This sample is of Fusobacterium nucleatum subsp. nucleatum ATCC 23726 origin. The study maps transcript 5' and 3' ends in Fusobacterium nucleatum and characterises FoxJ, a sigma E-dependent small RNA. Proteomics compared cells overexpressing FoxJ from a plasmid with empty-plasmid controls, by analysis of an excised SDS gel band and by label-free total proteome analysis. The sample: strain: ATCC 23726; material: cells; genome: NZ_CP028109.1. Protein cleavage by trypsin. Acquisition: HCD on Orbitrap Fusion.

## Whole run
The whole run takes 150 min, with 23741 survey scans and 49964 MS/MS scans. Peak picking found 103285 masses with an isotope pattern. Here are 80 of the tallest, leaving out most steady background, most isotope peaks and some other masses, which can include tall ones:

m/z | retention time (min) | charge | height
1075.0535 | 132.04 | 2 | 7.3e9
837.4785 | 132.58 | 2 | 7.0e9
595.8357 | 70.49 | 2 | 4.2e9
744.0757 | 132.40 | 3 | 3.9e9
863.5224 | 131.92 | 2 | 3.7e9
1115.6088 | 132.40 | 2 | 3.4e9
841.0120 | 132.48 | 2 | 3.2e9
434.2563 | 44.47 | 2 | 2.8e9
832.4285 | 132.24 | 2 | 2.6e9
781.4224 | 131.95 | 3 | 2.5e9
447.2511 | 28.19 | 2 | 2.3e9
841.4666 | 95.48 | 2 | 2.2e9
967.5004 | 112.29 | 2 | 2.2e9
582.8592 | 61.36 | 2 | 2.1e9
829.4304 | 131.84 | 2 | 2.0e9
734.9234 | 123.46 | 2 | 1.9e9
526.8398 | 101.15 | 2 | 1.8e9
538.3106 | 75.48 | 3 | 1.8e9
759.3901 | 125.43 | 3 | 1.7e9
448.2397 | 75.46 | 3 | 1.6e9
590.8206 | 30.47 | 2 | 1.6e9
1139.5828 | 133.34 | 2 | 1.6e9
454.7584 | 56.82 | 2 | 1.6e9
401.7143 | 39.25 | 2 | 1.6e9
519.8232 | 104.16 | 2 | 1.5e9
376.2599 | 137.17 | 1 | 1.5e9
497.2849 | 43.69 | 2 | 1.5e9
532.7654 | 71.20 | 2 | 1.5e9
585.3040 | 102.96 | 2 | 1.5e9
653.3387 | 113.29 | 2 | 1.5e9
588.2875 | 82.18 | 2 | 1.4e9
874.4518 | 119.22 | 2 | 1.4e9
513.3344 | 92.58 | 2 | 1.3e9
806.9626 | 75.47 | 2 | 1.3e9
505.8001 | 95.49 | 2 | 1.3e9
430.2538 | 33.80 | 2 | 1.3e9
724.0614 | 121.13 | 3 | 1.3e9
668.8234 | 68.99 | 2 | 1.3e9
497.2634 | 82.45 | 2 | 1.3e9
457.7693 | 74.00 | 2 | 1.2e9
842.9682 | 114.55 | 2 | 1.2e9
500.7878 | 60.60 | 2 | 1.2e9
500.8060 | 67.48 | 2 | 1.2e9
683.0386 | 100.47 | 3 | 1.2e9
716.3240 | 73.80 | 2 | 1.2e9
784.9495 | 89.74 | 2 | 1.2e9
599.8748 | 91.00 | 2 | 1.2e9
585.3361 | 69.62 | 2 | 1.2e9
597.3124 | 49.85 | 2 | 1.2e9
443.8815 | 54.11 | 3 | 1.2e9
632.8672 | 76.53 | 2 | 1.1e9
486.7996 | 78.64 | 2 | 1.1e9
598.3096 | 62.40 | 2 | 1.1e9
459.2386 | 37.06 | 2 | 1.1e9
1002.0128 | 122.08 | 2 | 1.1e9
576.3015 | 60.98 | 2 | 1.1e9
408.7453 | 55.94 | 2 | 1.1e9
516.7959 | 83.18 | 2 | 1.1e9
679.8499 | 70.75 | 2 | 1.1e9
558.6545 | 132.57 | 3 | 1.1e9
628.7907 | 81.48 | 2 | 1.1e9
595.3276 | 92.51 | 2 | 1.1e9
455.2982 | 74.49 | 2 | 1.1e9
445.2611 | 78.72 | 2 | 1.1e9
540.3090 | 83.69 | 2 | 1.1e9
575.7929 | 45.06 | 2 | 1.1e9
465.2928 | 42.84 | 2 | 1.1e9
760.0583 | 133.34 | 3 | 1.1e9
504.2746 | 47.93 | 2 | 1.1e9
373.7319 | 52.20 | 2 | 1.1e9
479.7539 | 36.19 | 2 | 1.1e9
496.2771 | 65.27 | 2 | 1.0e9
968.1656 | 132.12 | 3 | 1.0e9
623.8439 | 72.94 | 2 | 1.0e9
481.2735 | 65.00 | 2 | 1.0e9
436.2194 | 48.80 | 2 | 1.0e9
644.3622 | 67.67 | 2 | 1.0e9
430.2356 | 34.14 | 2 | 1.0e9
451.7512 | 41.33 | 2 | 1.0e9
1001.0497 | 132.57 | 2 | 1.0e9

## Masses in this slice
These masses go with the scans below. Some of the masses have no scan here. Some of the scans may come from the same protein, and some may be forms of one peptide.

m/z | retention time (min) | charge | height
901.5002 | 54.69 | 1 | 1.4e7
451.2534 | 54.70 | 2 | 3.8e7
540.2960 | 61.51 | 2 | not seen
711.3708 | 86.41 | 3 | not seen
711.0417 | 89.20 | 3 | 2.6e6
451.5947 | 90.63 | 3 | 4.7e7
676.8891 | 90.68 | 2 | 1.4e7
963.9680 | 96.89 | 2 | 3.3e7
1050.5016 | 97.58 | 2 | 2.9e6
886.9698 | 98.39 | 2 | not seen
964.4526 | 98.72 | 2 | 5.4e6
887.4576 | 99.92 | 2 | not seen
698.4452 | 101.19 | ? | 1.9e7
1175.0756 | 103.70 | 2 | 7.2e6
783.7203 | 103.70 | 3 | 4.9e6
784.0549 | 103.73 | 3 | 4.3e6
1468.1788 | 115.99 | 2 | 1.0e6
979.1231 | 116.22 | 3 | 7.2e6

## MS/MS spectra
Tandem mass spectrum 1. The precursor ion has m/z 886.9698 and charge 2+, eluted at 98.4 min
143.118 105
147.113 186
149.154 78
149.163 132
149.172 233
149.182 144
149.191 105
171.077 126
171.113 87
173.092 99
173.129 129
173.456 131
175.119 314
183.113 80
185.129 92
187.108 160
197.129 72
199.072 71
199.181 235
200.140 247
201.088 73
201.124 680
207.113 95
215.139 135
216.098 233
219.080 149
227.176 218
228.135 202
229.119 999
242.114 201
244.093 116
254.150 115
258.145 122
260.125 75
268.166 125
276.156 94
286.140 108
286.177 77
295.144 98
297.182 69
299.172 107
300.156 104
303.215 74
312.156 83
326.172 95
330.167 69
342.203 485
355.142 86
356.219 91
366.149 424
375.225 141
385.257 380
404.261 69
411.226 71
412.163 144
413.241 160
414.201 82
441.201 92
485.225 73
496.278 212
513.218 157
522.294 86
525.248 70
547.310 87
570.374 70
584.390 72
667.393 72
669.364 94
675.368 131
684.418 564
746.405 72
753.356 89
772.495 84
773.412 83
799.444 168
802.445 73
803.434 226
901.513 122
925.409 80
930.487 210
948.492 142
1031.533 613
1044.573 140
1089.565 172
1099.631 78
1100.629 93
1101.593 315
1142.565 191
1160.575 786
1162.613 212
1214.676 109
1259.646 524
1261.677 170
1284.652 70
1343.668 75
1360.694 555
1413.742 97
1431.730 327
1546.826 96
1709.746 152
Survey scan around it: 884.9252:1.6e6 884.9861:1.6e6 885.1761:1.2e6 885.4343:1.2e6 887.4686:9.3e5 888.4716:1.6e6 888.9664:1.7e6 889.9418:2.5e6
Rank 1: DLLATVETMDNGKPIR
Confidence: probable
Protein: Aldehyde dehydrogenase (NAD) family protein (aldA, D5RD92)
Labelled peaks:
173.092,internal AT
175.119,y1
185.129,internal LA
199.181,internal LL-CO
201.124,a2
227.176,internal LL
229.119,b2
268.166,internal LAT-H2O
286.177,internal LAT
312.156,internal TVE-H2O
330.167,internal TVE
342.203,b3
385.257,y3
413.241,b4
496.278,b5-H2O
570.374,y5
667.393,y6-NH3
684.418,y6
799.444,y7
930.487,y8
1031.533,y9
1142.565,y10-H2O
1160.575,y10
1259.646,y11
1343.668,y12-NH3
1360.694,y12
1431.730,y13

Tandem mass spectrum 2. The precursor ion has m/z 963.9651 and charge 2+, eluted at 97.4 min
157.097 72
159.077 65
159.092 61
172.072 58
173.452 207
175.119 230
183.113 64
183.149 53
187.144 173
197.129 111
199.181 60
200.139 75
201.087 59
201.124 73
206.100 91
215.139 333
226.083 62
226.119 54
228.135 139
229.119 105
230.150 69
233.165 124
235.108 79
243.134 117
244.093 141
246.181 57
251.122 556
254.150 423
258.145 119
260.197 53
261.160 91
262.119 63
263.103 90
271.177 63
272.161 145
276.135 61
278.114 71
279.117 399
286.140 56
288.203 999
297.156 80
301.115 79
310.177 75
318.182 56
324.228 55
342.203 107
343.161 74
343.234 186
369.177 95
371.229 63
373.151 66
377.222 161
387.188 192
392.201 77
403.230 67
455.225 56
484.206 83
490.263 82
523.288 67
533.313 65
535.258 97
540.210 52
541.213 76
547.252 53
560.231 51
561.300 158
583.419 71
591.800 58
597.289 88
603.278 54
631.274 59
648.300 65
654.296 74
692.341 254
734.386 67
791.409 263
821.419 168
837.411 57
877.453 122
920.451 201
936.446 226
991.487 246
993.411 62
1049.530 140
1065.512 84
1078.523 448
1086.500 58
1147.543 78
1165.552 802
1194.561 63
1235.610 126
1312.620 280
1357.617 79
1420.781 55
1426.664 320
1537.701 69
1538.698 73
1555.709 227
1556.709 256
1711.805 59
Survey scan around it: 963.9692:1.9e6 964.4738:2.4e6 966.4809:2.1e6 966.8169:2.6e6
Rank 1: ITGVENFSSAEVMASDLR at M+1
Confidence: probable
Protein: UDP-N-acetylglucosamine 1-carboxyvinyltransferase (murA, Q8RIQ1)
Labelled peaks:
157.097,internal GV
159.077,internal TG
175.119,y1
187.144,a2
197.129,b2-H2O
201.087,internal AE
201.124,internal VE-CO
215.139,b2
226.083,internal EN-H2O
229.119,internal VE
235.108,internal FS
244.093,internal EN
254.150,b3-H2O
258.145,internal TGV
262.119,internal NF
271.177,y2-NH3
272.161,b3
286.140,internal GVE
288.203,y2
343.161,internal VEN
343.234,a4
371.229,b4
387.188,internal TGVE
403.230,y3
490.263,y4
561.300,y5
597.289,b6-NH3
648.300,y12-NH3(2+)
692.341,y6
791.409,y7
920.451,y8
991.487,y9
1078.523,y10
1147.543,y11-H2O
1165.552,y11
1312.620,y12
1426.664,y13
1537.701,y14-H2O
1538.698,y14-H2O+i
1555.709,y14
1556.709,y14+i
1711.805,y16
Likely co-fragmented peptide: MFINGEWIDSSNGVMVK (2+, m/z 963.96): y2 246.181, b2 279.117, y3 377.222, b3 392.201, y5 533.313, y7 734.386, y8 821.419, y9 936.446, y10 1049.530, y11 1235.610

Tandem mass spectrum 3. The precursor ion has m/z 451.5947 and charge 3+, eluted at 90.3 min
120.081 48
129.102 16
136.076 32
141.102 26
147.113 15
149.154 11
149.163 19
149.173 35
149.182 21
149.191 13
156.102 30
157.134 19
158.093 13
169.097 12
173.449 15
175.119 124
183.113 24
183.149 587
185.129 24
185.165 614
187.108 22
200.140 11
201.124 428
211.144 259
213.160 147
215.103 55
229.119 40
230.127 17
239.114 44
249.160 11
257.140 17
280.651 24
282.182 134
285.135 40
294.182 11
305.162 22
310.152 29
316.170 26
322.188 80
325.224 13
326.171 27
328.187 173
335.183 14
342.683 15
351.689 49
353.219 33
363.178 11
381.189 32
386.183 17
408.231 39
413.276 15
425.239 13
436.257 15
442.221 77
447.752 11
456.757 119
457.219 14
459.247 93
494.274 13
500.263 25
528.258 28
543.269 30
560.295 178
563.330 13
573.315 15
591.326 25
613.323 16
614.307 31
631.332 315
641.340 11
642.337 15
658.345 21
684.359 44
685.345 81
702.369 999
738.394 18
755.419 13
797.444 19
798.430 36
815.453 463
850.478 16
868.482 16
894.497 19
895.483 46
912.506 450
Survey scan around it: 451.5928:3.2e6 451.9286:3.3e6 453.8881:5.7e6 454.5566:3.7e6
Rank 1: LVDIPLAATHFR
Confidence: secure
Protein: Aldehyde dehydrogenase (NAD) family protein (aldA, D5RD92)
Labelled peaks:
120.081,immonium F
157.134,internal LA-CO
158.093,y1-NH3
175.119,y1
183.149,internal IP-CO
185.129,internal LA
185.165,a2
187.108,internal VD-CO
201.124,internal DI-CO
211.144,internal IP
213.160,b2
215.103,internal VD
229.119,internal DI
230.127,y3(2+)
239.114,internal TH
257.140,internal HF-CO
280.651,y4(2+)
282.182,internal PLA
285.135,internal HF
305.162,y2-NH3
310.152,internal ATH
316.170,y5(2+)
322.188,y2
326.171,internal DIP
328.187,b3
342.683,y6-H2O(2+)
351.689,y6(2+)
353.219,internal PLAA
381.189,internal AATH
386.183,internal THF
408.231,y7(2+)
425.239,internal VDIP
442.221,y3-NH3
447.752,y8-H2O(2+)
456.757,y8(2+)
457.219,internal ATHF
459.247,y3
543.269,y4-NH3
560.295,y4
591.326,internal PLAATH
613.323,y5-H2O
614.307,y5-NH3
631.332,y5
684.359,y6-H2O
685.345,y6-NH3
702.369,y6
797.444,y7-H2O
798.430,y7-NH3
815.453,y7
894.497,y8-H2O
895.483,y8-NH3
912.506,y8

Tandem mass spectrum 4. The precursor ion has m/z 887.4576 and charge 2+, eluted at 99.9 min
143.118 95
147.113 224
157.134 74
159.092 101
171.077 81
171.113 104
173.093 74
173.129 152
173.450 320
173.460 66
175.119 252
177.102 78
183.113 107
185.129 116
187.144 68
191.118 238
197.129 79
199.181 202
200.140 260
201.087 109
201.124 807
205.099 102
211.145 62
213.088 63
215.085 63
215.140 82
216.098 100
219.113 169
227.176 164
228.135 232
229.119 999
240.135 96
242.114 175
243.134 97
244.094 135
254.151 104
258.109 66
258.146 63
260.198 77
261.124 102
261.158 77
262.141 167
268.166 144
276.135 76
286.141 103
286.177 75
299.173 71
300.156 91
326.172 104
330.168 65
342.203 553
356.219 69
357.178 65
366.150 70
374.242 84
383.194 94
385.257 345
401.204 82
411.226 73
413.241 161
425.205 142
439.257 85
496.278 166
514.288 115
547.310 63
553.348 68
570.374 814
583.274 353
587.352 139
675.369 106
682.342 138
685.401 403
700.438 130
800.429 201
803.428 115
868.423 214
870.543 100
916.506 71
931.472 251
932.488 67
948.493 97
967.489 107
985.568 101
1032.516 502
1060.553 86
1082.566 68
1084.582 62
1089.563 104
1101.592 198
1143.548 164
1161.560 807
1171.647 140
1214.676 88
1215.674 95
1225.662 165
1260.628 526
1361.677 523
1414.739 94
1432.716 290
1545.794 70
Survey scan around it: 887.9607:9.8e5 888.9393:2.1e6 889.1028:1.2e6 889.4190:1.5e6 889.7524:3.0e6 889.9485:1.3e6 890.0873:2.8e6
Relative to scan 1, the neutral mass is about 0.98 Da heavier. Recurring here: that scan's b2, b3, b4, y1, y3 and y5. Shifted by that mass: that scan's y6 to 685.401, y7 to 800.429, y8 to 931.472, y9 to 1032.516, y10 to 1161.560.
Rank 1: DLLATVETMDN[+0.9840]GKPIR
Confidence: secure
Protein: Aldehyde dehydrogenase (NAD) family protein (aldA, D5RD92)
Labelled peaks:
157.134,internal LA-CO
173.093,internal AT
175.119,y1
185.129,internal LA
199.181,internal LL-CO
201.124,a2
211.145,internal PI
227.176,internal LL
229.119,b2
268.166,internal LAT-H2O
286.177,internal LAT
330.168,internal TVE
342.203,b3
385.257,y3
401.204,internal ATVE
413.241,b4
496.278,b5-H2O
514.288,b5
553.348,y5-NH3
570.374,y5
685.401,y6
800.429,y7
931.472,y8
1032.516,y9
1143.548,y10-H2O
1161.560,y10
1260.628,y11
1361.677,y12
1432.716,y13
1545.794,y14

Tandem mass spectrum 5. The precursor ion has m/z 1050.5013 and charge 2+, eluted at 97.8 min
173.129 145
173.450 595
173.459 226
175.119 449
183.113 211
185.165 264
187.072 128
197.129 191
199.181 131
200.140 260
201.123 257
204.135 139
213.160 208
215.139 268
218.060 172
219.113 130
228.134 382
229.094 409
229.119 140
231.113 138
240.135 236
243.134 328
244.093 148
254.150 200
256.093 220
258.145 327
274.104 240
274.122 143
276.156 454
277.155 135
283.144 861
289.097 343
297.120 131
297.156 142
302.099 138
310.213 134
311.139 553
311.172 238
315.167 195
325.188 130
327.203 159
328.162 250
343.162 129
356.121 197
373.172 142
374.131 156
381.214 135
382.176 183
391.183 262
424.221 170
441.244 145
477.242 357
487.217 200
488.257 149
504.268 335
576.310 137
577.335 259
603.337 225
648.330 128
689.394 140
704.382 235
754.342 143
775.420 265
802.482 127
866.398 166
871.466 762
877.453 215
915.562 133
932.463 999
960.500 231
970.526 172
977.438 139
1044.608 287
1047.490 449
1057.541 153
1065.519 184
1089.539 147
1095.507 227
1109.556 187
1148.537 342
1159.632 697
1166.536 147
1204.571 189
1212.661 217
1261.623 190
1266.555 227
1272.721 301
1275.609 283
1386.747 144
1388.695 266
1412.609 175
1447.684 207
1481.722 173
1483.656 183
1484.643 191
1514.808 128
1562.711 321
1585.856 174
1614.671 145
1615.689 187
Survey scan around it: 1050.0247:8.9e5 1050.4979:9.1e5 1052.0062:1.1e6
Rank 1: YFAGC[+57.0215]ILADEGQATVLDEK
Confidence: secure
Protein: Aldehyde dehydrogenase (NAD) family protein (aldA, D5RD92)
Labelled peaks:
258.145,y2-H2O
276.156,y2
283.144,a2
289.097,internal AGC[+57.0215]
302.099,internal DEG
311.139,b2
373.172,y3-H2O
382.176,b3
391.183,y3
504.268,y4
603.337,y5
704.382,y6
775.420,y7
960.500,y9
1089.539,y10
1204.571,y11
1275.609,y12
1388.695,y13

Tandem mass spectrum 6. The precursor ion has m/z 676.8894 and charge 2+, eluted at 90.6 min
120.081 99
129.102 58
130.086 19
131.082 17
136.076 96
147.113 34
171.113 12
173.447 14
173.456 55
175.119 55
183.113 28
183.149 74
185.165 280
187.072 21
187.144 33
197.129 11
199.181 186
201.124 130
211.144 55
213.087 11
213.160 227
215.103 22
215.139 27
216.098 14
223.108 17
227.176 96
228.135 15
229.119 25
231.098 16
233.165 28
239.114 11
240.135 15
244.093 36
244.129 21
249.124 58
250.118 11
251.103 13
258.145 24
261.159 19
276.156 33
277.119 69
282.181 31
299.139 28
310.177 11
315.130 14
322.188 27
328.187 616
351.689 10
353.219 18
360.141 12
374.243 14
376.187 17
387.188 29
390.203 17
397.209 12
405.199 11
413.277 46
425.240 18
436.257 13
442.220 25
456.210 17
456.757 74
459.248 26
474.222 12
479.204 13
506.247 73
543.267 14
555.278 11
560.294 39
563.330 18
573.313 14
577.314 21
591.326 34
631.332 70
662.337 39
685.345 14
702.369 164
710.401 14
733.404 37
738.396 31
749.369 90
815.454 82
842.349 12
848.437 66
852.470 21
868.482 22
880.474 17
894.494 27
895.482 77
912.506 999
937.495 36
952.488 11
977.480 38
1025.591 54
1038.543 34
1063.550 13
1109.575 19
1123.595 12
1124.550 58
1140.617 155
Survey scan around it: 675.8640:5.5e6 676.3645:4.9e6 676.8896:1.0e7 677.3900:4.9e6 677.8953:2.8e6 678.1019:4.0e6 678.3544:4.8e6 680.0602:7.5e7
Same neutral mass as scan 3, at another charge and at about the same time. Recurring here: that scan's y3, y4, y5, y6, y6(2+), y7, y8 and y8(2+).
Rank 1: LVDIPLAATHFR
Confidence: secure
Protein: Aldehyde dehydrogenase (NAD) family protein (aldA, D5RD92)
Labelled peaks:
120.081,immonium F
175.119,y1
183.149,internal IP-CO
185.165,a2
201.124,internal DI-CO
211.144,internal IP
213.160,b2
215.103,internal VD
229.119,internal DI
239.114,internal TH
244.129,internal AAT
282.181,internal PLA
310.177,b3-H2O
322.188,y2
328.187,b3
351.689,y6(2+)
353.219,internal PLAA
425.240,internal VDIP
442.220,y3-NH3
456.757,y8(2+)
459.248,y3
543.267,y4-NH3
560.294,y4
591.326,internal PLAATH
631.332,y5
685.345,y6-NH3
702.369,y6
815.454,y7
894.494,y8-H2O
895.482,y8-NH3
912.506,y8
1025.591,y9
1123.595,y10-NH3
1140.617,y10
Likely co-fragmented peptide: ILFEVSGVTEEK (2+, m/z 675.86): y1 147.113, b2 227.176, y2 276.156, b3 374.243, y3 405.199, y4 506.247, y6 662.337, y7 749.369, y8 848.437, y9 977.480, y10 1124.550

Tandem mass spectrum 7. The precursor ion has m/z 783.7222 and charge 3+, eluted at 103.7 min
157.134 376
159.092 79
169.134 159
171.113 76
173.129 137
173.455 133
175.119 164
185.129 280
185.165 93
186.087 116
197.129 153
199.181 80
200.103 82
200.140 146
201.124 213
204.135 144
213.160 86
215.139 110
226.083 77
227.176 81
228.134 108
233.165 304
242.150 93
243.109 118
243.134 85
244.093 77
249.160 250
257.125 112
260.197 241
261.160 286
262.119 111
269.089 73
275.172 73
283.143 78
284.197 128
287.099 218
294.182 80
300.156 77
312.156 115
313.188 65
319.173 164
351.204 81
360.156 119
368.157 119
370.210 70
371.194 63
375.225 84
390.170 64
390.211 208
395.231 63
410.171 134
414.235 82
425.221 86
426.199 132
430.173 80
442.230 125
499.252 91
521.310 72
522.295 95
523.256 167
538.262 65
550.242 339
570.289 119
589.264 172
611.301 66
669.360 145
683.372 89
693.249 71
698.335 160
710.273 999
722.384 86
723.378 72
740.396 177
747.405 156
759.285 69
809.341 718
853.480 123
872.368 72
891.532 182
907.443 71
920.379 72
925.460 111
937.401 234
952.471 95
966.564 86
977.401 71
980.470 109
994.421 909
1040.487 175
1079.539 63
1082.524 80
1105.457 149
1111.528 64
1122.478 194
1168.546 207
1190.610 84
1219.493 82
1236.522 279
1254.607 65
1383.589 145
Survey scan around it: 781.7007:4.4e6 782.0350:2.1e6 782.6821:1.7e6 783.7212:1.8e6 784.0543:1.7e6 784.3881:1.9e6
Rank 1: ALEGAQLGILFNQGQVC[+57.0215]C[+57.0215]AGSR
Confidence: secure
Protein: Aldehyde dehydrogenase (NAD) family protein (aldA, D5RD92)
Labelled peaks:
157.134,a2
171.113,internal LG
175.119,y1
185.129,b2
186.087,internal QG
199.181,internal IL-CO
200.103,internal AQ
200.140,internal QV-CO
215.139,internal LE-CO
227.176,internal IL
228.134,internal QV
233.165,internal LF-CO
242.150,internal QL
243.109,internal NQ
243.134,internal LE
257.125,internal GAQ
261.160,internal LF
262.119,internal FN
284.197,internal LGI
300.156,internal LEG
313.188,internal AQL
319.173,y3
370.210,internal GAQL
371.194,b4
390.211,y4
414.235,a5
442.230,b5
550.242,y5
570.289,b6
683.372,b7
693.249,y6-NH3
710.273,y6
722.384,b8-H2O
740.396,b8
809.341,y7
853.480,b9
920.379,y8-NH3
937.401,y8
966.564,b10
977.401,y9-NH3
994.421,y9
1105.457,y10-NH3
1122.478,y10
1219.493,y11-NH3
1236.522,y11
1383.589,y12

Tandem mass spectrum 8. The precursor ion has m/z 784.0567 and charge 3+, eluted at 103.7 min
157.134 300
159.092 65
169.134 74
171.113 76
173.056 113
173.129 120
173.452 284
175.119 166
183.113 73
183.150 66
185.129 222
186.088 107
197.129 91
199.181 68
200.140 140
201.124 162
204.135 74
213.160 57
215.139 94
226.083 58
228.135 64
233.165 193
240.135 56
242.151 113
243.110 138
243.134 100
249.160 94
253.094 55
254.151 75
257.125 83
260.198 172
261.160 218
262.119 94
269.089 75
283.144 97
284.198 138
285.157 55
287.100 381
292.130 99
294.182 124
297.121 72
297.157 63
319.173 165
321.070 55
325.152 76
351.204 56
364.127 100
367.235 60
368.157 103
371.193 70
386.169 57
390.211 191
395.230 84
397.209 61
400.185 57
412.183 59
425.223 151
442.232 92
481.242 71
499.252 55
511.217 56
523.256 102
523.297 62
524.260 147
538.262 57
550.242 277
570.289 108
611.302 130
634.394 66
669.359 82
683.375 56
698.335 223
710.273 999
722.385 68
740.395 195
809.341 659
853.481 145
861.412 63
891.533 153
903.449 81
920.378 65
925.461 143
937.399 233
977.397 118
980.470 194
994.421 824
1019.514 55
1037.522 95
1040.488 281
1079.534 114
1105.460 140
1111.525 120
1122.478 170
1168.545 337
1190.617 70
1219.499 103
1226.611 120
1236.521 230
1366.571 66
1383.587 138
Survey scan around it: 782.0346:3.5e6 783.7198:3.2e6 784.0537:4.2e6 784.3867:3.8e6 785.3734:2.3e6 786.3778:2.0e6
Rank 1: ALEGAQLGILFNQGQVC[+57.0215]C[+57.0215]AGSR at M+1
Confidence: secure
Protein: Aldehyde dehydrogenase (NAD) family protein (aldA, D5RD92)
Labelled peaks:
157.134,a2
171.113,internal LG
175.119,y1
185.129,b2
186.088,internal QG
200.140,internal QV-CO
215.139,internal LE-CO
228.135,internal QV
233.165,internal LF-CO
242.151,internal QL
243.110,internal NQ
243.134,internal LE
257.125,internal GAQ
261.160,internal LF
262.119,internal FN
284.198,internal LGI
285.157,internal GQV
319.173,y3
321.070,internal C[+57.0215]C[+57.0215]
371.193,b4
386.169,internal EGAQ
390.211,y4
442.232,b5
550.242,y5
570.289,b6
683.375,b7
710.273,y6
722.385,b8-H2O
740.395,b8
809.341,y7
853.481,b9
920.378,y8-NH3
937.399,y8
977.397,y9-NH3
994.421,y9
1105.460,y10-NH3
1122.478,y10
1219.499,y11-NH3
1236.521,y11
1366.571,y12-NH3
1383.587,y12

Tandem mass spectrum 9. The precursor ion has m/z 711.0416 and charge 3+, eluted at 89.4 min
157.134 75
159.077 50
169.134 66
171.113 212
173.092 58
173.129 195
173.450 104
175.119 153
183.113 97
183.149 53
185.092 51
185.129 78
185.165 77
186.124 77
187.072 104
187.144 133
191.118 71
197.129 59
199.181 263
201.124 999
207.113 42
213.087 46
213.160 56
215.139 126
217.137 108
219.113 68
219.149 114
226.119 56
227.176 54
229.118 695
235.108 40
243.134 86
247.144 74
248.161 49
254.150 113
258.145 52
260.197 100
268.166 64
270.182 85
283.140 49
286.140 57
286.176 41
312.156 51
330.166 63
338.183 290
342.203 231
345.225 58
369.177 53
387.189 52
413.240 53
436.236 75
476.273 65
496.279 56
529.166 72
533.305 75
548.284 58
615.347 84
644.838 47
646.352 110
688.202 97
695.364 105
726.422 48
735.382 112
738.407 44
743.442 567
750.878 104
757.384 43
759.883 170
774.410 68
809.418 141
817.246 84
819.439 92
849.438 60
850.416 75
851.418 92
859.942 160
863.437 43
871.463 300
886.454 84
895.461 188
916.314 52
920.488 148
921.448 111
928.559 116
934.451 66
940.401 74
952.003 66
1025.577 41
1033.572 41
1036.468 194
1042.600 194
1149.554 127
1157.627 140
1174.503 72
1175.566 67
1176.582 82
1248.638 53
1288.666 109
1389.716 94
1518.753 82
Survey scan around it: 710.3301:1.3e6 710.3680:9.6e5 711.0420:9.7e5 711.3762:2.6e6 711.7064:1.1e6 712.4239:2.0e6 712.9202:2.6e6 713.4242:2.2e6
Relative to scan 1, this peptide measures about 358.18 Da heavier. Recurring here: scan 1's b2, b3 and b4. Moved by the same mass: scan 1's y1 to 533.305 (y4 here), y3 to 743.442 (y6 here), y5 to 928.559 (y8 here), y6 to 1042.600 (y9 here), y7 to 1157.627 (y10 here).
Rank 1: DLLATVETMDNGKPIRETK
Confidence: secure
Protein: Aldehyde dehydrogenase (NAD) family protein (aldA, D5RD92)
Labelled peaks:
157.134,internal LA-CO
173.092,internal AT
185.129,internal LA
186.124,internal GK
199.181,internal LL-CO
201.124,a2
227.176,internal LL
229.118,b2
248.161,y2
268.166,internal LAT-H2O
286.176,internal LAT
312.156,internal TVE-H2O
330.166,internal TVE
342.203,b3
413.240,b4
496.279,b5-H2O
533.305,y4
644.838,y11(2+)
695.364,y12(2+)
726.422,y6-NH3
743.442,y6
750.878,y13-H2O(2+)
759.883,y13(2+)
809.418,y14(2+)
859.942,y15(2+)
886.454,y16-H2O(2+)
895.461,y16(2+)
928.559,y8
952.003,y17(2+)
1025.577,y9-NH3
1042.600,y9
1157.627,y10
1288.666,y11
1389.716,y12
1518.753,y13
Likely co-fragmented peptide: VAVLDADFQDAVR (2+, m/z 709.87): b2 171.113, y1 175.119, b3 270.182, y3 345.225, y6 735.382, y8 921.448, y9 1036.468, y10 1149.554

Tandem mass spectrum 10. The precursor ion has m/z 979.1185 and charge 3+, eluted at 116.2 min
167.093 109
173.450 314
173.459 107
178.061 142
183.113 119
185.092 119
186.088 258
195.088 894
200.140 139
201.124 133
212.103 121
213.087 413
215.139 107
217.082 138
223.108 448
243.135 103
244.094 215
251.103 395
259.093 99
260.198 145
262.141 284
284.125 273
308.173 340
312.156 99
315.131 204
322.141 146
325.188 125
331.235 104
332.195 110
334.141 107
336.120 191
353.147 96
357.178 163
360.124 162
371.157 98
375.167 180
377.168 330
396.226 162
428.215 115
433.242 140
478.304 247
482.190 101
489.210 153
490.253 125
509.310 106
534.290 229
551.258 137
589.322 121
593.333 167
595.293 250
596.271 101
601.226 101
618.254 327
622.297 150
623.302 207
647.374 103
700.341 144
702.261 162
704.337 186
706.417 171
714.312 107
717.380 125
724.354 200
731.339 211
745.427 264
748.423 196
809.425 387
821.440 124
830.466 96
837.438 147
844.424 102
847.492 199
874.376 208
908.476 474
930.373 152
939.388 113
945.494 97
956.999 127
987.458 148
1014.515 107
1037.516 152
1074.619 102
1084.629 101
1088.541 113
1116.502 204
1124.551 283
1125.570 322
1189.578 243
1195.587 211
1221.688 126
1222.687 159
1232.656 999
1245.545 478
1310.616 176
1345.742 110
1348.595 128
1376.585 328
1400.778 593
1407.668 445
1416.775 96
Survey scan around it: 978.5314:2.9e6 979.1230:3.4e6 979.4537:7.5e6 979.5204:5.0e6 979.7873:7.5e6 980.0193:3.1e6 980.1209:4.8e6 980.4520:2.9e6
Rank 1: SYAPYNNELLSEFPDASESDIDFAIK
Confidence: secure
Protein: Aldehyde dehydrogenase (NAD) family protein (aldA, D5RD92)
Labelled peaks:
223.108,a2
251.103,b2
260.198,y2
322.141,b3
331.235,y3
478.304,y4
593.333,y5
704.337,y13(2+)
706.417,y6
821.440,y7
908.476,y8
939.388,b8
1037.516,y9
1124.551,y10
1195.587,y11
1310.616,y12
1407.668,y13
Likely co-fragmented peptide: MENLRDDIEEMIEEPM[+15.9949]DIQVIDDK (3+, m/z 979.45): y2 262.141, y3 377.168, y4 490.253, y5 589.322, y6 717.380, y7 830.466, b7 874.376, y8 945.494, b8 987.458, b9 1116.502, y10 1189.578, b10 1245.545, b11 1376.585

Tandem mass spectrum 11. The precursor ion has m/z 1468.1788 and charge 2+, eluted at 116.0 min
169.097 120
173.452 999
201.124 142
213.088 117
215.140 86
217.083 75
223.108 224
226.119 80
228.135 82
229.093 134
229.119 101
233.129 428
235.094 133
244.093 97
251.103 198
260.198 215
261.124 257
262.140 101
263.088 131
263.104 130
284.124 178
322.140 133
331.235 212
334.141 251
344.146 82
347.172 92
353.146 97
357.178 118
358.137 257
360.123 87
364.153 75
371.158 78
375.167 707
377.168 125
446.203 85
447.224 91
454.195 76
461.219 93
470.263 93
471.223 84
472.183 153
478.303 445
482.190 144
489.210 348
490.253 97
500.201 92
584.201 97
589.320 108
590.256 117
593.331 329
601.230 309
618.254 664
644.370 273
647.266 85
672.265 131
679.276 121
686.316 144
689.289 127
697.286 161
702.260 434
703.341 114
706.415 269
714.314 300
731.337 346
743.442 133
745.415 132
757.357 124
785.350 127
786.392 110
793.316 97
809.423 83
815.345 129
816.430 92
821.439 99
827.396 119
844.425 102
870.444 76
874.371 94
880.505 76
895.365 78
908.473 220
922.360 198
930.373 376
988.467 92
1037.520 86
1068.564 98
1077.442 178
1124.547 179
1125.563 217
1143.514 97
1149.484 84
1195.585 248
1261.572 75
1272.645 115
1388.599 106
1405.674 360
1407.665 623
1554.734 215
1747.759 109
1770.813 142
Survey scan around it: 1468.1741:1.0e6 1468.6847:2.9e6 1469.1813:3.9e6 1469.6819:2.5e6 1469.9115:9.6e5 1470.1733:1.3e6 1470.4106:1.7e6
Same neutral mass as scan 10, at another charge and at about the same time. Recurring here: scan 10's y5, y6, y7, y8, y9, y10, y11 and y13.
Rank 1: SYAPYNNELLSEFPDASESDIDFAIK
Confidence: secure
Protein: Aldehyde dehydrogenase (NAD) family protein (aldA, D5RD92)
Labelled peaks:
223.108,a2
251.103,b2
260.198,y2
284.124,internal PDA
322.140,b3
331.235,y3
334.141,internal DFA
344.146,internal DID
357.178,internal NEL
358.137,internal NNE
364.153,internal SEF
371.158,internal PDAS
375.167,internal PYN
446.203,internal APYN
447.224,internal IDFA
470.263,internal NELL
471.223,internal NNEL
478.303,y4
489.210,internal PYNN
500.201,internal PDASE
593.331,y5
618.254,internal PYNNE
679.276,b6-NH3
706.415,y6
731.337,internal PYNNEL
793.316,b7-NH3
821.439,y7
908.473,y8
922.360,b8-NH3
1037.520,y9
1124.547,y10
1195.585,y11
1407.665,y13
1554.734,y14
1770.813,y16

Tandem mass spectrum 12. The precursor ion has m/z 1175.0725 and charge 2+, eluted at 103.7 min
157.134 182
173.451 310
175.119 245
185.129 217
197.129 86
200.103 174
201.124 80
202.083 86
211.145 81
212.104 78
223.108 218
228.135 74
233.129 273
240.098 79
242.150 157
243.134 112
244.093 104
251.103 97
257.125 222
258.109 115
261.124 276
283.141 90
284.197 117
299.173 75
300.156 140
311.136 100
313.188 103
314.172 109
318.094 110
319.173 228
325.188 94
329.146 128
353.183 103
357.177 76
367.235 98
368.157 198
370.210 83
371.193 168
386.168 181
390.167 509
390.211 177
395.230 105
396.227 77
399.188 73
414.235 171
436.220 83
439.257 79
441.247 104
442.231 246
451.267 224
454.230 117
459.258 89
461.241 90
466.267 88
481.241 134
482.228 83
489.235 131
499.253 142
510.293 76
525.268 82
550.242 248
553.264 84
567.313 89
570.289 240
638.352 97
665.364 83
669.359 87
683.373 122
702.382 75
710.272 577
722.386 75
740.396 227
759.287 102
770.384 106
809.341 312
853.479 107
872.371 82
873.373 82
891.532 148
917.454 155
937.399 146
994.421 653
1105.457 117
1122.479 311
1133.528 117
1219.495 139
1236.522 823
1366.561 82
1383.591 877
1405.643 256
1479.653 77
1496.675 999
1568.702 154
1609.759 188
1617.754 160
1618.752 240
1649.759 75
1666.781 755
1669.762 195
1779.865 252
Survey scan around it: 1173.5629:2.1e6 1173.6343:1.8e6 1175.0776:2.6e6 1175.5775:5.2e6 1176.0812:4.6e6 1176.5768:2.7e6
Same neutral mass as scan 7, at another charge and at about the same time. The peaks in common include that scan's y5, y6, y7, y8, y9, y10, y11 and y12.
Rank 1: ALEGAQLGILFNQGQVC[+57.0215]C[+57.0215]AGSR
Confidence: secure
Protein: Aldehyde dehydrogenase (NAD) family protein (aldA, D5RD92)
Labelled peaks:
157.134,a2
175.119,y1
185.129,b2
200.103,internal AQ
228.135,internal QV
240.098,internal EGA-H2O
242.150,internal QL
243.134,internal LE
257.125,internal GAQ
258.109,internal EGA
284.197,internal LGI
299.173,internal QLG
300.156,internal LEG
313.188,internal AQL
314.172,b3
319.173,y3
353.183,b4-H2O
370.210,internal GAQL
371.193,b4
386.168,internal EGAQ
390.211,y4
414.235,a5
442.231,b5
550.242,y5
553.264,b6-NH3
570.289,b6
665.364,b7-H2O
683.373,b7
710.272,y6
722.386,b8-H2O
740.396,b8
809.341,y7
853.479,b9
937.399,y8
994.421,y9
1105.457,y10-NH3
1122.479,y10
1219.495,y11-NH3
1236.522,y11
1366.561,y12-NH3
1383.591,y12
1479.653,y13-NH3
1496.675,y13
1609.759,y14
1649.759,y15-NH3
1666.781,y15
1779.865,y16

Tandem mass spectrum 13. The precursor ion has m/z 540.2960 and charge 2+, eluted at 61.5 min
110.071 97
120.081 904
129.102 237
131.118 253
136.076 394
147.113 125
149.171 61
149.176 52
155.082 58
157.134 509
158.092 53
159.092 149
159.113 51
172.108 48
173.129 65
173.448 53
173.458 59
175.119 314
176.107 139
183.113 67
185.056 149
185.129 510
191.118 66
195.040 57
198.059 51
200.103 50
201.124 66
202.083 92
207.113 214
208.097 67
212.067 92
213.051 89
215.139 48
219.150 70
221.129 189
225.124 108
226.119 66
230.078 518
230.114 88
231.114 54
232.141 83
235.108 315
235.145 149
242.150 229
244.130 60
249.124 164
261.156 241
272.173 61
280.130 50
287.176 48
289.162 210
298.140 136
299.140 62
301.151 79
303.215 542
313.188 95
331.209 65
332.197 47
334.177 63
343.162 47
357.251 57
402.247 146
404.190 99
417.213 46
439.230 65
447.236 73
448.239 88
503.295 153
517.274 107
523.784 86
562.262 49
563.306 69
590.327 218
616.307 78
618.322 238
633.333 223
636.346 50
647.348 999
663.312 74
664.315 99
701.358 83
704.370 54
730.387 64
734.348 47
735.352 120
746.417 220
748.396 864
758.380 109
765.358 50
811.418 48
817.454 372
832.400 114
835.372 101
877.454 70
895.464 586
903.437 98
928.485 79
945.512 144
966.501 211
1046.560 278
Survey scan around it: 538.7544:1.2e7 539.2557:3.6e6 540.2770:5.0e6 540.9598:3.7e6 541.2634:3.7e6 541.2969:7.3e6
Rank 1: LAFTGSTAVGR
Confidence: secure
Protein: Aldehyde dehydrogenase (NAD) family protein (aldA, D5RD92)
Labelled peaks:
120.081,immonium F
157.134,a2
158.092,y1-NH3
175.119,y1
185.129,b2
232.141,y2
331.209,y3
332.197,b3
402.247,y4
439.230,y9-H2O(2+)
448.239,y9(2+)
503.295,y5
590.327,y6
647.348,y7
730.387,y8-H2O
748.396,y8
877.454,y9-H2O
895.464,y9
966.501,y10
Likely co-fragmented peptide: DNLATDWNK (2+, m/z 538.76): y1 147.113, b2 230.078, y2 261.156, b3 343.162, y3 447.236, y4 562.262, y5 663.312, y6 734.348

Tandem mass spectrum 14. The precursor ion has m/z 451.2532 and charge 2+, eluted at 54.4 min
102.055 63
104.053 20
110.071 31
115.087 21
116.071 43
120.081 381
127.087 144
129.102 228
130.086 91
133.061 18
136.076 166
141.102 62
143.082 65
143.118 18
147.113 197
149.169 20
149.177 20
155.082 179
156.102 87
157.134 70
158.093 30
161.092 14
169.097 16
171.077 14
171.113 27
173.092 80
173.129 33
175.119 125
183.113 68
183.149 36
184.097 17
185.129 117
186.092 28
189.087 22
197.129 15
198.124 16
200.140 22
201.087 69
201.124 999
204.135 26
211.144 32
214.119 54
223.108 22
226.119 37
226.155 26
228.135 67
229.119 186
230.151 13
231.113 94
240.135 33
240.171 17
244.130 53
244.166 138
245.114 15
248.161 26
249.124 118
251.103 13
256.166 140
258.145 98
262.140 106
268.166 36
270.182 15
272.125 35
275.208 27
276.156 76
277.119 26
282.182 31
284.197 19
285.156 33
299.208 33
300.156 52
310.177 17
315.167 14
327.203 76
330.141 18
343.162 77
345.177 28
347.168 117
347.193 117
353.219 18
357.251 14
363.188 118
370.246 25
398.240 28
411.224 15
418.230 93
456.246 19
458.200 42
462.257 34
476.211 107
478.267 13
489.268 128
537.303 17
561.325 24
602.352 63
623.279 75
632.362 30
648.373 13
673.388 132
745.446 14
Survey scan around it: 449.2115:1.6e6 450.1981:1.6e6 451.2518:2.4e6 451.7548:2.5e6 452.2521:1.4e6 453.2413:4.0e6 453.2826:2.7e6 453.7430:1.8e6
Rank 1: DIALAAAEK
Confidence: secure
Protein: Aldehyde dehydrogenase (NAD) family protein (aldA, D5RD92)
Labelled peaks:
102.055,immonium E
129.102,y1-H2O
130.086,y1-NH3
147.113,y1
201.124,a2
214.119,internal AAA
229.119,b2
256.166,internal ALA
258.145,y2-H2O
272.125,internal AAE
276.156,y2
300.156,b3
327.203,internal ALAA
343.162,internal AAAE
347.193,y3
418.230,y4
489.268,y5
537.303,b6-H2O
602.352,y6
673.388,y7

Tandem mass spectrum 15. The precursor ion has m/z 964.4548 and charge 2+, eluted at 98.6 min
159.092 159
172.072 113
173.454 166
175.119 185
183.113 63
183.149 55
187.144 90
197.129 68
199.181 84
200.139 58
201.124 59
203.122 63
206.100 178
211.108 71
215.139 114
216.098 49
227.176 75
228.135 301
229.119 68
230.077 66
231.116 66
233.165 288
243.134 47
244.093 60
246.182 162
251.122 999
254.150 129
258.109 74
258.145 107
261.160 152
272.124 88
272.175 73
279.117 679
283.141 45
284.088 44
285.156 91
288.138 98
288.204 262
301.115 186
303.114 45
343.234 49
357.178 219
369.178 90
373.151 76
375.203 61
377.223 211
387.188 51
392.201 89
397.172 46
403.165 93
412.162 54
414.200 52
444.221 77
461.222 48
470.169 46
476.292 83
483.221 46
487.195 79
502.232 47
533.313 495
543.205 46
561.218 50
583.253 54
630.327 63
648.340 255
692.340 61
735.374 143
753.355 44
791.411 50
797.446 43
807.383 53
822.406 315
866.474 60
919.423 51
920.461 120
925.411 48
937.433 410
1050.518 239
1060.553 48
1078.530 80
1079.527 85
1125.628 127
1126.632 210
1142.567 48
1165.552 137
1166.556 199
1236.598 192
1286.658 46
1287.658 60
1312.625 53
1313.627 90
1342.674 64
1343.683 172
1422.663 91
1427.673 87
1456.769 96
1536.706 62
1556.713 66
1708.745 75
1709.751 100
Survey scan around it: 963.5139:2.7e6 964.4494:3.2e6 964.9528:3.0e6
Rank 1: MFINGEWIDSSN[+0.9840]GVMVK
Confidence: secure
Protein: Aldehyde dehydrogenase (NAD) family protein (aldA, D5RD92)
Labelled peaks:
159.092,immonium W
246.182,y2
251.122,a2
272.124,internal N[+0.9840]GV
279.117,b2
285.156,internal ING
288.138,internal GVM
301.115,internal NGE
373.151,internal GEW
375.203,internal FIN
377.223,y3
392.201,b3
403.165,internal N[+0.9840]GVM
414.200,internal INGE
476.292,y4
487.195,internal NGEW
502.232,internal WIDS
533.313,y5
648.340,y6
735.374,y7
822.406,y8
919.423,y9-H2O
937.433,y9
1050.518,y10
1236.598,y11
1422.663,y13
1536.706,y14

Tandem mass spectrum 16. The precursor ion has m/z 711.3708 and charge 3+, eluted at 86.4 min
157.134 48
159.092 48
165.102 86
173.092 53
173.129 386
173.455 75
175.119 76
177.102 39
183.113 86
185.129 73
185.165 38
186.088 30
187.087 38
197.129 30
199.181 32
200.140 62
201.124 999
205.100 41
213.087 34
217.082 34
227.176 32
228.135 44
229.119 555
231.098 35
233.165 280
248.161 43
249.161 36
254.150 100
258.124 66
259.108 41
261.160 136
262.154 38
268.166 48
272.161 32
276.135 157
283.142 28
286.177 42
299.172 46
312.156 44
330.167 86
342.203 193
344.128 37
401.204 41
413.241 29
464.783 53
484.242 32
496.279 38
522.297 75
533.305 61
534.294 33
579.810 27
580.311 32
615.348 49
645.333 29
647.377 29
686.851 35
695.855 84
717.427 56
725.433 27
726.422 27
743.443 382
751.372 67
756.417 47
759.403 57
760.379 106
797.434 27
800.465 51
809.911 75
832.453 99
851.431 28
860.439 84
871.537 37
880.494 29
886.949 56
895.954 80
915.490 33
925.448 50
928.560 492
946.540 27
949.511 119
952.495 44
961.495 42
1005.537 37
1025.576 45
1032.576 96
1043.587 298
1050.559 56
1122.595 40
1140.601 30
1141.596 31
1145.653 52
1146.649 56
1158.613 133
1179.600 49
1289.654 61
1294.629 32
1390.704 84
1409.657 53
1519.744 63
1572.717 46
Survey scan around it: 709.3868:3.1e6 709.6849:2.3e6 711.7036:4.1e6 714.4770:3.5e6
Relative to scan 9, the neutral mass is about 0.99 Da heavier. Recurring here: that scan's b2, b3, b4, y2, y4, y6 and y8. Moved by the same mass, divided by the ion's charge: scan 9's y9 to 1043.587, y10 to 1158.613, y11 to 1289.654, y11(2+) to 645.333, y12 to 1390.704.
Rank 1: DLLATVETMDN[+0.9840]GKPIRETK
Confidence: secure
Protein: Aldehyde dehydrogenase (NAD) family protein (aldA, D5RD92)
Labelled peaks:
157.134,internal LA-CO
173.092,internal AT
185.129,internal LA
199.181,internal LL-CO
201.124,a2
213.087,internal ET-H2O
227.176,internal LL
229.119,b2
231.098,internal ET
248.161,y2
254.150,internal ATV-H2O
268.166,internal LAT-H2O
272.161,internal ATV
286.177,internal LAT
312.156,internal TVE-H2O
330.167,internal TVE
342.203,b3
401.204,internal ATVE
413.241,b4
464.783,y8(2+)
496.279,b5-H2O
522.297,y9(2+)
533.305,y4
579.810,y10(2+)
580.311,y10(2+)+i
645.333,y11(2+)
686.851,y12-H2O(2+)
695.855,y12(2+)
725.433,y6-H2O
726.422,y6-NH3
743.443,y6
751.372,y13-H2O(2+)
760.379,y13(2+)
809.911,y14(2+)
851.431,y15-H2O(2+)
860.439,y15(2+)
871.537,y7
886.949,y16-H2O(2+)
895.954,y16(2+)
928.560,y8
952.495,y17(2+)
1025.576,y9-H2O
1043.587,y9
1140.601,y10-H2O
1141.596,y10-NH3
1158.613,y10
1289.654,y11
1390.704,y12
1519.744,y13

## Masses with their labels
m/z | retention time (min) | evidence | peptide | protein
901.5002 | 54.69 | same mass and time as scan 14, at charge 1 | DIALAAAEK | aldA
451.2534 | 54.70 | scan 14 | DIALAAAEK | aldA
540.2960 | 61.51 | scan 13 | LAFTGSTAVGR | aldA
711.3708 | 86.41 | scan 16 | DLLATVETMDN[+0.9840]GKPIRETK | aldA
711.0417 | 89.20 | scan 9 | DLLATVETMDNGKPIRETK | aldA
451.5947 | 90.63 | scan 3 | LVDIPLAATHFR | aldA
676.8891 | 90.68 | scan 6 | LVDIPLAATHFR | aldA
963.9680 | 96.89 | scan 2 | ITGVENFSSAEVMASDLR at M+1 | murA
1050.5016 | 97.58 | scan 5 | YFAGC[+57.0215]ILADEGQATVLDEK | aldA
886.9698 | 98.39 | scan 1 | DLLATVETMDNGKPIR | aldA
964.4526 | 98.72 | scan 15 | MFINGEWIDSSN[+0.9840]GVMVK | aldA
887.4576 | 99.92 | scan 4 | DLLATVETMDN[+0.9840]GKPIR | aldA
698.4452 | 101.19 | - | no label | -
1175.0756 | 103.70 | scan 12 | ALEGAQLGILFNQGQVC[+57.0215]C[+57.0215]AGSR | aldA
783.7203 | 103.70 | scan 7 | ALEGAQLGILFNQGQVC[+57.0215]C[+57.0215]AGSR | aldA
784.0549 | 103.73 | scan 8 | ALEGAQLGILFNQGQVC[+57.0215]C[+57.0215]AGSR at M+1 | aldA
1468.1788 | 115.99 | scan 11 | SYAPYNNELLSEFPDASESDIDFAIK | aldA
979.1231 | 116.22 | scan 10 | SYAPYNNELLSEFPDASESDIDFAIK | aldA

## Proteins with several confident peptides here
- Scans 1, 3, 4, 5, 6, 7, 8, 9, 10, 11, 12, 13, 14, 15 and 16: 9 peptides of Aldehyde dehydrogenase (NAD) family protein (aldA, D5RD92). These scans cover residues 11-53, 86-135, 226-245 and 270-291 of its 491 residues.